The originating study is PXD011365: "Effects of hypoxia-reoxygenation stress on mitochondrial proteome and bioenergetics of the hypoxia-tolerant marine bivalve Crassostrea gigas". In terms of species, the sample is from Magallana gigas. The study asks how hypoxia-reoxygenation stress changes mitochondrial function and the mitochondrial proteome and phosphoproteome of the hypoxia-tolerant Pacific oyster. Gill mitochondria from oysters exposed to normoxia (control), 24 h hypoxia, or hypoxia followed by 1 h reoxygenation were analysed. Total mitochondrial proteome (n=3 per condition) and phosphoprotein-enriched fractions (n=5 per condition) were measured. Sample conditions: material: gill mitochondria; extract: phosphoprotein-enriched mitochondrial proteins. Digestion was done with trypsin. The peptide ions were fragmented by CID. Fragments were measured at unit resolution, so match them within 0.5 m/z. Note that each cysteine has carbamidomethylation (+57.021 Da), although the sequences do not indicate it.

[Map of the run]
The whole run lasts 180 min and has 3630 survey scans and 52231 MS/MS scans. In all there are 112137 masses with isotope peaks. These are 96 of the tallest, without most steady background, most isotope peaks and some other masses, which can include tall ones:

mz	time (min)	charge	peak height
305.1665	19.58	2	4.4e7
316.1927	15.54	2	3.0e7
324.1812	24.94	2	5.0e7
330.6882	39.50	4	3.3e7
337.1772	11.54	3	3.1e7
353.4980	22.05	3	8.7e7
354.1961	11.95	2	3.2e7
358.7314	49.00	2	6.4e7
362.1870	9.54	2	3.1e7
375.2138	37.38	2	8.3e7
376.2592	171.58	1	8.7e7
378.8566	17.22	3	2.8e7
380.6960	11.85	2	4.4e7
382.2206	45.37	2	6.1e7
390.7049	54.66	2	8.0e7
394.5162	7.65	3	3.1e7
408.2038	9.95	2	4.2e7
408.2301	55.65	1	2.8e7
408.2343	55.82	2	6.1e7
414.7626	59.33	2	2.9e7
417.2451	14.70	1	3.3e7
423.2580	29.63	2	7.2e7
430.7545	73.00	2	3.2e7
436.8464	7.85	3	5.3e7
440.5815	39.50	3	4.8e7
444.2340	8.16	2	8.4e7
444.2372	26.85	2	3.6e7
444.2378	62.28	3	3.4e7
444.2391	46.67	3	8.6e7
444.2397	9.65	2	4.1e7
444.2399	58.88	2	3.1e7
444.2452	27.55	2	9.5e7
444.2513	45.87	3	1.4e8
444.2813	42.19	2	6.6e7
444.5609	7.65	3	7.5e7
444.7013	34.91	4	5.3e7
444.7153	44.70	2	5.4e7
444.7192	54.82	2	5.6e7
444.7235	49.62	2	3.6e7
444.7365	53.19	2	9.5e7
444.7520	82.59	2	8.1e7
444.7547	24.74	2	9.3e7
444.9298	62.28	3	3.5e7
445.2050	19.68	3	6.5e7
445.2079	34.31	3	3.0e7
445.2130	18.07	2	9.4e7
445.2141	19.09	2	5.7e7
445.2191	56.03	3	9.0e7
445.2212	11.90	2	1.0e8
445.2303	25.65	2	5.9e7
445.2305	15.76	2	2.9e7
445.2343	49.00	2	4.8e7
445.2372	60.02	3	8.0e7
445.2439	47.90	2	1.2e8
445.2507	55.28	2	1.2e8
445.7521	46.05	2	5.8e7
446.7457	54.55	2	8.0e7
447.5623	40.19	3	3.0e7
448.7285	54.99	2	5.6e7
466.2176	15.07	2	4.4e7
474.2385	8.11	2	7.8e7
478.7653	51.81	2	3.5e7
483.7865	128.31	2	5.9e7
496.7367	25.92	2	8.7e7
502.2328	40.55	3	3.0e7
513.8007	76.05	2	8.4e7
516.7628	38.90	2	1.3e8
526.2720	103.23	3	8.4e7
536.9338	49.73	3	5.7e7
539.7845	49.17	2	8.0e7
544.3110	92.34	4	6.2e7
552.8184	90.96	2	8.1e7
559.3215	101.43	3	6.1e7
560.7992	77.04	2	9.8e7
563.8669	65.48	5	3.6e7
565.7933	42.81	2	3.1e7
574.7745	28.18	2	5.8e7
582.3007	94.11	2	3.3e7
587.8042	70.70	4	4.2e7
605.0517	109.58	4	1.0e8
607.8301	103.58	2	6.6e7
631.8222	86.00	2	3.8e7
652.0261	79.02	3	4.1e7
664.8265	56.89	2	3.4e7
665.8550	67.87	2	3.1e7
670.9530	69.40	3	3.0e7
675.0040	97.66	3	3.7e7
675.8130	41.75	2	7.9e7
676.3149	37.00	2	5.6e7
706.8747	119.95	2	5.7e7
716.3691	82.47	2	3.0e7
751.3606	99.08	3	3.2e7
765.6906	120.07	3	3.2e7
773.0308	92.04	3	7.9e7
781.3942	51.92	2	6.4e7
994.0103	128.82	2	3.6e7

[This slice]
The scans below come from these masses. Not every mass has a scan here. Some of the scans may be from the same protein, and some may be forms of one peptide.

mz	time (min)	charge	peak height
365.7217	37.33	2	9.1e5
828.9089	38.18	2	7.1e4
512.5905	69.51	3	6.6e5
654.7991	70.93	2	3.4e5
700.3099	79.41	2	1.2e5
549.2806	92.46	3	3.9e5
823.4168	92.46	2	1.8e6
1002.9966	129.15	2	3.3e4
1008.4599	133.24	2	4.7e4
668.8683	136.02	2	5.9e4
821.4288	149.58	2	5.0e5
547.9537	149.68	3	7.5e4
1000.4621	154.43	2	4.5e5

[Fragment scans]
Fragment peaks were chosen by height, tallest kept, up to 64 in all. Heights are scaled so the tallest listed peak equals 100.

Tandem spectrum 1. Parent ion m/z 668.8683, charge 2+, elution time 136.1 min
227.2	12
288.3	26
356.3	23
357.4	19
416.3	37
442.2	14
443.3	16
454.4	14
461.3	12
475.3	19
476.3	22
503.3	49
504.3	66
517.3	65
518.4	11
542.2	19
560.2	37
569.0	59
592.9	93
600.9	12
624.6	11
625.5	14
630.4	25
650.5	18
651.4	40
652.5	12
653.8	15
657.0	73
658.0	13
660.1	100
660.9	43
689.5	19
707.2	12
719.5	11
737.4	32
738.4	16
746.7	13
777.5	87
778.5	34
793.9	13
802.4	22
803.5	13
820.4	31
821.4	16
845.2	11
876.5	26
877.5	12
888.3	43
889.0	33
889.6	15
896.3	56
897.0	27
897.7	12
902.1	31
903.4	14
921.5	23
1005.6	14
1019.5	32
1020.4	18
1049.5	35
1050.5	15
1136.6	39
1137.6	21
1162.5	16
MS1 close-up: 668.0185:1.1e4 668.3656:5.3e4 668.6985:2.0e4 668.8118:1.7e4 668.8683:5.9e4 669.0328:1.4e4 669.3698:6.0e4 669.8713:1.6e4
What each peak is:
y2 +LR: 288.3
y3 +Q: 416.3
y4 +T: 517.3
y5 +L: 630.4
y6 +F: 777.5
y7 +V: 876.5
y8 +E: 1005.6
y8++: 503.3
y9 +M: 1136.6
y9++: 569.0
b4: 461.3
b5 +V: 560.2
b6 +F: 707.2
b7 +L: 820.4
b8 +T: 921.5
b9 +Q: 1049.5
b10 +L: 1162.5
b4-H2O: 443.3
b5-H2O: 542.2
b7-H2O: 802.4
b8-H2O: 903.4
parent-H2O++: 660.1
y4 13C: 518.4
y6 13C: 778.5
b7-H2O 13C: 803.5
b7 13C: 821.4
y7 13C: 877.5
b9 13C: 1050.5
y9 13C: 1137.6
Candidate: TVMEVFLTQLR (high, 99%)
From: GPI transamidase component PIG-S (A0A8W8IQ94, Magallana gigas)

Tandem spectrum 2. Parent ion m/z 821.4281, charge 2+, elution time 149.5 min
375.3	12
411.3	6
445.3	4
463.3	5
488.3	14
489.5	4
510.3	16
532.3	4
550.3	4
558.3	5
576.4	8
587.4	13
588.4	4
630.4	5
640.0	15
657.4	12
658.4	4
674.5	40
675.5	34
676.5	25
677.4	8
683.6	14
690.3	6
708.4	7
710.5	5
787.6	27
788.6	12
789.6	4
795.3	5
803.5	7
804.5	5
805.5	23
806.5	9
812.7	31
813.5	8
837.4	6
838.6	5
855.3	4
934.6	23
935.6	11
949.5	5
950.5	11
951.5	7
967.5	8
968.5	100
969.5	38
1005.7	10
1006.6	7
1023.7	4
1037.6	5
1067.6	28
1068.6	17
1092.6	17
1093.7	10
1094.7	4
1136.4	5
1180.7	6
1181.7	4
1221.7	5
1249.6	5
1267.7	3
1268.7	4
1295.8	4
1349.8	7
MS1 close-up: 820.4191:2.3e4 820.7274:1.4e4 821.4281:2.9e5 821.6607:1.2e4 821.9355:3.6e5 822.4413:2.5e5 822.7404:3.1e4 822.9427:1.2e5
What each peak is:
y3 +SIR: 375.3
y4 +L: 488.3
y5 +V: 587.4
y6 +S: 674.5
y7 +L: 787.6
y8 +F: 934.6
y9 +A: 1005.7
y10 +S: 1092.6
y11 +E: 1221.7
b5: 550.3
b7 +SA: 708.4
b8 +F: 855.3
b9 +L: 968.5
b12 +SVL: 1267.7
y6-NH3: 657.4
b5-H2O: 532.3
b7-H2O: 690.3
b8-H2O: 837.4
b9-H2O: 950.5
b10-H2O: 1037.6
b12-H2O: 1249.6
parent-H2O++: 812.7
y5 13C: 588.4
y6-NH3 13C: 658.4
y7 13C: 788.6
y8 13C: 935.6
b9-H2O 13C: 951.5
b9 13C: 969.5
y9 13C: 1006.6
y10 13C: 1093.7
Candidate: FGTDESAFLSVLSIR (high, 99%)
From: Annexin (A0A8W8MRX7, Magallana gigas)

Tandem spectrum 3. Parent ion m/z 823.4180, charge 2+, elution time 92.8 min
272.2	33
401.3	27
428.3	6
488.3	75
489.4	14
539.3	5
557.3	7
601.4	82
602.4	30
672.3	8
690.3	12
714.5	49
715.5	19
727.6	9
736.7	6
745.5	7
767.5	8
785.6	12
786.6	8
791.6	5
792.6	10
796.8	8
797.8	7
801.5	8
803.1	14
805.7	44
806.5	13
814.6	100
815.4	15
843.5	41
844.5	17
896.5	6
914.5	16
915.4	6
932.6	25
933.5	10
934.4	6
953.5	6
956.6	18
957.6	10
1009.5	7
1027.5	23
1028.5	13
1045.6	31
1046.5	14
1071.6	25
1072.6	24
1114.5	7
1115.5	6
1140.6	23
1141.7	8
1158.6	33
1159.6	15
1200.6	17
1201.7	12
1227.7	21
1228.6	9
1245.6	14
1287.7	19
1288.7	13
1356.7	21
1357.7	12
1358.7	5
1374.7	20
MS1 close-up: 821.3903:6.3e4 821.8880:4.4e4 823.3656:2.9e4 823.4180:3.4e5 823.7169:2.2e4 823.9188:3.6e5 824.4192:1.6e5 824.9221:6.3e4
What each peak is:
y2 +PR: 272.2
y3 +E: 401.3
y4 +S: 488.3
y5 +L: 601.4
y6 +I: 714.5
y7 +E: 843.5
y8 +L: 956.6
y9 +D: 1071.6
y10 +E: 1200.6
y11 +S: 1287.7
y13++ +TT: 745.5
b7: 690.3
b9 +LE: 932.6
b10 +I: 1045.6
b11 +L: 1158.6
b12 +S: 1245.6
b13 +E: 1374.7
b5-H2O: 428.3
b6-H2O: 557.3
b7-H2O: 672.3
b9-H2O: 914.5
b10-H2O: 1027.5
b11-H2O: 1140.6
b12-H2O: 1227.7
b13-H2O: 1356.7
parent-H2O++: 814.6
y4 13C: 489.4
y5 13C: 602.4
y6 13C: 715.5
y7 13C: 844.5
b9-H2O 13C: 915.4
b9 13C: 933.5
y8 13C: 957.6
b10-H2O 13C: 1028.5
b10 13C: 1046.5
b11-H2O 13C: 1141.7
b11 13C: 1159.6
y10 13C: 1201.7
b12-H2O 13C: 1228.6
y11 13C: 1288.7
b13-H2O 13C: 1357.7
Candidate: VGTTSEDLEILSEPR (high, 99%)
From: Amine oxidase domain-containing protein (A0A8W8NMS1, Magallana gigas)

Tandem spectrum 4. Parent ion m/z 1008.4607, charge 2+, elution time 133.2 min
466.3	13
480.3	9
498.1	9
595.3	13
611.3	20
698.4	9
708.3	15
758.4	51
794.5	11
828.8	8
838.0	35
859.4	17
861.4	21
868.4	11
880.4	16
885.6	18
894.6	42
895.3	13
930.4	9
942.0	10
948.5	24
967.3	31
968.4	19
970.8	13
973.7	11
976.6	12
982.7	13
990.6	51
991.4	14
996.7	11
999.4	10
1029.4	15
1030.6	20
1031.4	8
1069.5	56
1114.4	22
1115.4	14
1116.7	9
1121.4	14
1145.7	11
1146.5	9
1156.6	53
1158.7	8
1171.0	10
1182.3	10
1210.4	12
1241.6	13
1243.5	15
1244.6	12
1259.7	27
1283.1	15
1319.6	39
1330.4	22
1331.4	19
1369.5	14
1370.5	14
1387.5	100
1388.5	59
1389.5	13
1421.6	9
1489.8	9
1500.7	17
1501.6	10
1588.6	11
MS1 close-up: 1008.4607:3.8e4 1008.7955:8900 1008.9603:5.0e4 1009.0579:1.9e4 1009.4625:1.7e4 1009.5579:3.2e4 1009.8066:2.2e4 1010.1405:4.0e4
What each peak is:
y4: 466.3
y5 +E: 595.3
y6 +L: 708.3
y8 +GD: 880.4
y9 +S: 967.3
y10 +M[Oxidation]: 1114.4
y11 +E: 1243.5
y12 +S: 1330.4
y13 +G: 1387.5
y14 +I: 1500.7
y15++ +S: 794.5
y16++ +S: 838.0
y17++ +L: 894.6
b14: 1421.6
y13-H2O: 1369.5
b5-H2O: 498.1
b6-H2O: 611.3
parent-H2O++: 999.4
y9 13C: 968.4
y10 13C: 1115.4
y11 13C: 1244.6
y12 13C: 1331.4
y13-H2O 13C: 1370.5
y13 13C: 1388.5
y14 13C: 1501.6
Candidate: DILSSIGSEM[Oxidation]SGDLEDGFK (high, 99%)
From: Annexin (A0A8W8MRX7, Magallana gigas)

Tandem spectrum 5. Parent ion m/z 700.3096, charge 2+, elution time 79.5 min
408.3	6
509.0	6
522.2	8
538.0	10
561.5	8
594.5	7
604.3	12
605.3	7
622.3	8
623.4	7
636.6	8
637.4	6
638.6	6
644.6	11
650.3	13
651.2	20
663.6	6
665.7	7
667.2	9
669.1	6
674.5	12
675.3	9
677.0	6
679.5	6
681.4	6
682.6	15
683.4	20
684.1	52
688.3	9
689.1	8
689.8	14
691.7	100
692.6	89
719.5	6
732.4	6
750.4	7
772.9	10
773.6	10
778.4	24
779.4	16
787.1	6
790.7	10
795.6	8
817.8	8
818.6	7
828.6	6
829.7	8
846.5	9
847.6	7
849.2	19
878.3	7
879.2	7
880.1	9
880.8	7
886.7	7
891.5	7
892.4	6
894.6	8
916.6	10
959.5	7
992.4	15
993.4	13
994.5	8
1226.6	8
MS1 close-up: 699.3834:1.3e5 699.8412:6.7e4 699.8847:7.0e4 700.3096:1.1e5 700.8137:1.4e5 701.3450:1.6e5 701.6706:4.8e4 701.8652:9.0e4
What each peak is:
y4: 522.2
y5 +Q: 650.3
y6 +Q: 778.4
y7 +L: 891.5
y8 +T: 992.4
y9++ +E: 561.5
b3 +DYE: 408.3
b5 +TL: 622.3
b6 +Q: 750.4
b7 +Q: 878.3
b5-H2O: 604.3
b6-H2O: 732.4
parent-H2O++: 691.7
Candidate: DYETLQQDMTR (high, 99%)
From: Kinesin-like protein (A0A8W8M462, Magallana gigas)

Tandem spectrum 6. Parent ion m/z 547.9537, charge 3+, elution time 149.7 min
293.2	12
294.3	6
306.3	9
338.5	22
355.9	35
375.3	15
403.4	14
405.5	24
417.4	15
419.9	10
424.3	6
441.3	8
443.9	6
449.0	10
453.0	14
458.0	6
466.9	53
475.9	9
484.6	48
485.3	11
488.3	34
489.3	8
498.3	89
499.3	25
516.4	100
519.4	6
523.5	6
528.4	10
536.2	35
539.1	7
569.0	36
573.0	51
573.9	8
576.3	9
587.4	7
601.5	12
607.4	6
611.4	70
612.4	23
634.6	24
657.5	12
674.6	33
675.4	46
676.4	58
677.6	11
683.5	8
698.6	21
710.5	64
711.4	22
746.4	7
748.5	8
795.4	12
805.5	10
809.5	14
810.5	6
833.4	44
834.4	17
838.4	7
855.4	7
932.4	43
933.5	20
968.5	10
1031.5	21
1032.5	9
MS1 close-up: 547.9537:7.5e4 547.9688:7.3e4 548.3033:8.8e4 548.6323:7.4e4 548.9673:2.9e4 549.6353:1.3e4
The same neutral mass as scan 2, in a different charge state and at about the same time. Shared peaks include scan 2's b8, b9, y3, y4, y5 and y6.
What each peak is:
y3 +SIR: 375.3
y4 +L: 488.3
y5 +V: 587.4
y6 +S: 674.6
y11++: 611.4
b8: 855.4
b9 +L: 968.5
b9++: 484.6
b10++ +S: 528.4
b12++ +VL: 634.6
b9-H2O++: 475.9
b10-H2O++: 519.4
b11-H2O++: 569.0
y4 13C: 489.3
Candidate: FGTDESAFLSVLSIR (high, 99%)
From: Annexin (A0A8W8MRX7, Magallana gigas)

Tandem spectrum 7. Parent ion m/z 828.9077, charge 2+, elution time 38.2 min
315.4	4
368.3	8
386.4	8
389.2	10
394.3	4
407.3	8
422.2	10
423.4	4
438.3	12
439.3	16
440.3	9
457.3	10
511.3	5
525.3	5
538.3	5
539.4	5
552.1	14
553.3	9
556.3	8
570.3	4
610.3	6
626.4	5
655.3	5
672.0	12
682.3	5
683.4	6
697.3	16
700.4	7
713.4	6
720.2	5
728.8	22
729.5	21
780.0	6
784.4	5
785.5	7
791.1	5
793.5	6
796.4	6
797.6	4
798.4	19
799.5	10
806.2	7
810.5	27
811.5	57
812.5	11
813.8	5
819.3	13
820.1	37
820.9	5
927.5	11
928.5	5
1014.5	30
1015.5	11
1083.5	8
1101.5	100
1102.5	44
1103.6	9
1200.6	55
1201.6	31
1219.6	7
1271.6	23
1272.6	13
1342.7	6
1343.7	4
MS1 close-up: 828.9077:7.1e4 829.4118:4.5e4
What each peak is:
y3 +YKK: 438.3
y5 +GD: 610.3
y6 +S: 697.3
y7 +T: 798.4
y8 +E: 927.5
y9 +S: 1014.5
y10 +S: 1101.5
y11 +V: 1200.6
y12 +A: 1271.6
y13 +A: 1342.7
y13++: 672.0
y14++ +N: 728.8
y15++ +L: 785.5
b4: 386.4
b5 +A: 457.3
b6 +V: 556.3
b13: 1219.6
y10-H2O: 1083.5
b4-H2O: 368.3
b5-H2O: 439.3
b6-H2O: 538.3
b6-NH3: 539.4
b7-NH3: 626.4
b8-NH3: 713.4
parent-H2O++: 820.1
y7 13C: 799.5
y8 13C: 928.5
y9 13C: 1015.5
y10 13C: 1102.5
y11 13C: 1201.6
y12 13C: 1272.6
y13 13C: 1343.7
Candidate: SLNAAVSSETSGDYKK (high, 99%)
From: Annexin (A0A8W8MRX7, Magallana gigas)

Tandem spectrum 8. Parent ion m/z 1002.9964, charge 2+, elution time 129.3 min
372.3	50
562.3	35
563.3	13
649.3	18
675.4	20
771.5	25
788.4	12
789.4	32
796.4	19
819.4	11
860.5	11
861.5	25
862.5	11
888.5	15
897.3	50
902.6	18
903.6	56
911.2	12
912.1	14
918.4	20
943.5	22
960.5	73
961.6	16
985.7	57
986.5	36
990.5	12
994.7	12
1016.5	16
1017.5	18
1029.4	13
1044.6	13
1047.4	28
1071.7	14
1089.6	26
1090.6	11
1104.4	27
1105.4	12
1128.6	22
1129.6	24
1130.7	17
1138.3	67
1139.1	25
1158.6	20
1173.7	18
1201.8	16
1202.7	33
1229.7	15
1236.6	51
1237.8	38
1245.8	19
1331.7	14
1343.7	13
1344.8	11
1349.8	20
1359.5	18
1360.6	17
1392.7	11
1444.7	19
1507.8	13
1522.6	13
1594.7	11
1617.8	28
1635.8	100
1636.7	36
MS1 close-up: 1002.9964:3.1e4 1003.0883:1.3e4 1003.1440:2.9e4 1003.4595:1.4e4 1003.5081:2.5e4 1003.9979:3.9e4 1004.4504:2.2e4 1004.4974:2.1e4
What each peak is:
y5: 562.3
y6 +I: 675.4
y7 +L: 788.4
y8 +N: 902.6
y9 +N: 1016.5
y10 +I: 1129.6
y12 +DD: 1359.5
y15++ +QSF: 861.5
y16++ +V: 911.2
y7-NH3: 771.5
y5 13C: 563.3
y10 13C: 1130.7
y12 13C: 1360.6
Candidate: LAVQSFDDINNLIDEGNK (fairly high, 90%)
From: Kinesin-like protein unc-104 (CGI_10010829, K1RN38, Magallana gigas)

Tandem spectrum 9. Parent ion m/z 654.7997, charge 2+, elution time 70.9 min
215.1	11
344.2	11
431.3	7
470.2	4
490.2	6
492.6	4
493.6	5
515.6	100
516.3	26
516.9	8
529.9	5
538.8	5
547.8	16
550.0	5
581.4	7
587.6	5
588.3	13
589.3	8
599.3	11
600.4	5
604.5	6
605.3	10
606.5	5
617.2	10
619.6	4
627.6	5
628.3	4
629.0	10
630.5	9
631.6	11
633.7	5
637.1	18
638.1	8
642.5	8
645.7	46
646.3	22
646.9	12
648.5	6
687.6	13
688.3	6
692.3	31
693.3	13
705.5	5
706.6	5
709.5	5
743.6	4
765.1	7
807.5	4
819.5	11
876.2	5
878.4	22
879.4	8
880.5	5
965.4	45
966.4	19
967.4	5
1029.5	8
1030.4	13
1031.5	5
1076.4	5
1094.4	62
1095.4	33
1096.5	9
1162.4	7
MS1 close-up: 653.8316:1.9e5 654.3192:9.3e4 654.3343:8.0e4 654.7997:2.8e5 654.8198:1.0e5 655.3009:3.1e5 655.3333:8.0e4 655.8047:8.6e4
What each peak is:
y4: 490.2
y5 +D: 605.3
y6 +S: 692.3
y7 +W: 878.4
y8 +S: 965.4
y9 +E: 1094.4
y9++: 547.8
b2 +TL: 215.1
b3 +E: 344.2
b5 +SW: 617.2
b10: 1162.4
y5-NH3: 588.3
y9-H2O: 1076.4
b5-H2O: 599.3
parent-H2O++: 645.7
b5-H2O 13C: 600.4
y6 13C: 693.3
y7 13C: 879.4
y8 13C: 966.4
y9 13C: 1095.4
Candidate: TLESWSDDEVK (high, 99%)
From: Amine oxidase domain-containing protein (A0A8W8NMS1, Magallana gigas)

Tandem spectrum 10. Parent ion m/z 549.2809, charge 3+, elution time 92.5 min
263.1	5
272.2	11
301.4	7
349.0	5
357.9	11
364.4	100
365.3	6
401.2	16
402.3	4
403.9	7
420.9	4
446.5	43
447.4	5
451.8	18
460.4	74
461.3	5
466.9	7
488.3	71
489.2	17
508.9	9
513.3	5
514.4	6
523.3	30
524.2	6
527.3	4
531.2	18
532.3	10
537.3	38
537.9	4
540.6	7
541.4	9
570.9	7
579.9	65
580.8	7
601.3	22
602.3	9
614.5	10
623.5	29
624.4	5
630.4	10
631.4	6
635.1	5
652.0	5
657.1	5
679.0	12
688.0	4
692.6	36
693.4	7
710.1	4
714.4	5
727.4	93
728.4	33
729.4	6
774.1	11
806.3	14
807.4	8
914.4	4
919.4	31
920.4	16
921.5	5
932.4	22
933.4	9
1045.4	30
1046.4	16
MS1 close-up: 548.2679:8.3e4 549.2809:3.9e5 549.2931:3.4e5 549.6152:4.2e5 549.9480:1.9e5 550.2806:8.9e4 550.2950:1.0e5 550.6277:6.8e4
The same neutral mass as scan 3, at another charge and at about the same time. Shared peaks include scan 3's b9, b10, y2, y3, y4, y5 and y6.
What each peak is:
y2 +PR: 272.2
y3 +E: 401.2
y4 +S: 488.3
y5 +L: 601.3
y6 +I: 714.4
y6++: 357.9
y14++: 774.1
b9: 932.4
b9++: 466.9
b10 +I: 1045.4
b10++: 523.3
b11++ +L: 579.9
b12++ +S: 623.5
b13++ +E: 688.0
b9-H2O: 914.4
b11-H2O++: 570.9
b12-H2O++: 614.5
b13-H2O++: 679.0
b14-H2O++: 727.4
y4 13C: 489.2
y5 13C: 602.3
b9 13C: 933.4
b10 13C: 1046.4
Candidate: VGTTSEDLEILSEPR (high, 99%)
From: Amine oxidase domain-containing protein (A0A8W8NMS1, Magallana gigas)

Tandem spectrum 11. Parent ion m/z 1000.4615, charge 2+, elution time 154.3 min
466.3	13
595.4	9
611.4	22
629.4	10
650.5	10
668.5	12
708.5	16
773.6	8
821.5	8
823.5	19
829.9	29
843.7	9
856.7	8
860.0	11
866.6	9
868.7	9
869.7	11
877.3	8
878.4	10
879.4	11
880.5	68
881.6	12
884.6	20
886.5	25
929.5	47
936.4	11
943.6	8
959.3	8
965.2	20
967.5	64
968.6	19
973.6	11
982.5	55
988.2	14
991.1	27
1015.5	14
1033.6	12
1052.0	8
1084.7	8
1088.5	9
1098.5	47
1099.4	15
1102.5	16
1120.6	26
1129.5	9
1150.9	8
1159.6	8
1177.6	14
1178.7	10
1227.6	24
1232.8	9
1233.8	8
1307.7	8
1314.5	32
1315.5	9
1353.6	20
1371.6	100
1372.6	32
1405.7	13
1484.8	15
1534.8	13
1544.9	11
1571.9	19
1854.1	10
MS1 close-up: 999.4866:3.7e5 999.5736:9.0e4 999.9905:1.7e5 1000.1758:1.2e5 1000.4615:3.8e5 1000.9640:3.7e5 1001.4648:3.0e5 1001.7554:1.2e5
Relative to scan 4, this peptide measures about 16.00 Da lighter. The peaks in common include that scan's y4, y5, y6, y8 and y9. Moved by the same mass: scan 4's b14 to 1405.7, y10 to 1098.5, y11 to 1227.6, y12 to 1314.5, y13 to 1371.6.
What each peak is:
y4: 466.3
y5 +E: 595.4
y6 +L: 708.5
y7 +D: 823.5
y8 +G: 880.5
y9 +S: 967.5
y10 +M: 1098.5
y11 +E: 1227.6
y12 +S: 1314.5
y13 +G: 1371.6
y14 +I: 1484.8
y15 +S: 1571.9
y16++ +S: 829.9
y17++ +L: 886.5
b6: 629.4
b8 +GS: 773.6
b10 +EM: 1033.6
b11 +S: 1120.6
b12 +G: 1177.6
b14 +DL: 1405.7
b15 +E: 1534.8
y13-H2O: 1353.6
b6-H2O: 611.4
b7-H2O: 668.5
b9-H2O: 884.6
b10-H2O: 1015.5
b12-H2O: 1159.6
y8 13C: 881.6
y9 13C: 968.6
y10 13C: 1099.4
b12 13C: 1178.7
y12 13C: 1315.5
y13 13C: 1372.6
Candidate: DILSSIGSEMSGDLEDGFK (high, 99%)
From: Annexin (A0A8W8MRX7, Magallana gigas)

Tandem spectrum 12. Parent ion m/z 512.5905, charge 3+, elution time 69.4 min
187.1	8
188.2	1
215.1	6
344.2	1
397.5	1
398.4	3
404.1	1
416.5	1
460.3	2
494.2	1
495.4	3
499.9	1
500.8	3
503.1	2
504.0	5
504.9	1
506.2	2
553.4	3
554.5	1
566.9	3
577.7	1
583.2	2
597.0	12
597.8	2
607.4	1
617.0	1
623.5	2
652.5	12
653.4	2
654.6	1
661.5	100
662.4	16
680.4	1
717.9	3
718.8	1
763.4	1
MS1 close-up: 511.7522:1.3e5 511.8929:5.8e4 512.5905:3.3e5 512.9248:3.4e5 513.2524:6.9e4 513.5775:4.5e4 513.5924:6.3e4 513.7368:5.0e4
What each peak is:
y8++: 460.3
y9++ +W: 553.4
y10++ +S: 597.0
y10+++: 398.4
y11++ +E: 661.5
y12++ +L: 717.9
b2 +TL: 215.1
y11-H2O++: 652.5
a2: 187.1
Candidate: TLESWSDDEVKVK (high, 99%)
From: Amine oxidase domain-containing protein (A0A8W8NMS1, Magallana gigas)

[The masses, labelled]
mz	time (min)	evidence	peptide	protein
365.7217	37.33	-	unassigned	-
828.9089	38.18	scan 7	SLNAAVSSETSGDYKK	Annexin (A0A8W8MRX7)
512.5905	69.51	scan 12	TLESWSDDEVKVK	Amine oxidase domain-containing protein (A0A8W8NMS1)
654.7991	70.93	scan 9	TLESWSDDEVK	Amine oxidase domain-containing protein (A0A8W8NMS1)
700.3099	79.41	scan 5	DYETLQQDMTR	Kinesin-like protein (A0A8W8M462)
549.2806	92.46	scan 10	VGTTSEDLEILSEPR	Amine oxidase domain-containing protein (A0A8W8NMS1)
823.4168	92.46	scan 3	VGTTSEDLEILSEPR	Amine oxidase domain-containing protein (A0A8W8NMS1)
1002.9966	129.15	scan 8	LAVQSFDDINNLIDEGNK	Kinesin-like protein unc-104 (K1RN38)
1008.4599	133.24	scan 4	DILSSIGSEM[Oxidation]SGDLEDGFK	Annexin (A0A8W8MRX7)
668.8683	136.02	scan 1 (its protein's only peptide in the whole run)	TVMEVFLTQLR	GPI transamidase component PIG-S (A0A8W8IQ94) (rests on one peptide)
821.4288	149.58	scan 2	FGTDESAFLSVLSIR	Annexin (A0A8W8MRX7)
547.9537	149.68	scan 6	FGTDESAFLSVLSIR	Annexin (A0A8W8MRX7)
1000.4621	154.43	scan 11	DILSSIGSEMSGDLEDGFK	Annexin (A0A8W8MRX7)

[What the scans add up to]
- Scans 2, 4, 6, 7 and 11: 3 peptides of Annexin (A0A8W8MRX7, Magallana gigas). These scans cover residues 474-488, 507-525 and 582-597 of its 605 residues.
- Scans 3, 9, 10 and 12: 3 peptides of Amine oxidase domain-containing protein (A0A8W8NMS1, Magallana gigas). These scans cover residues 379-391 and 432-446 of its 561 residues.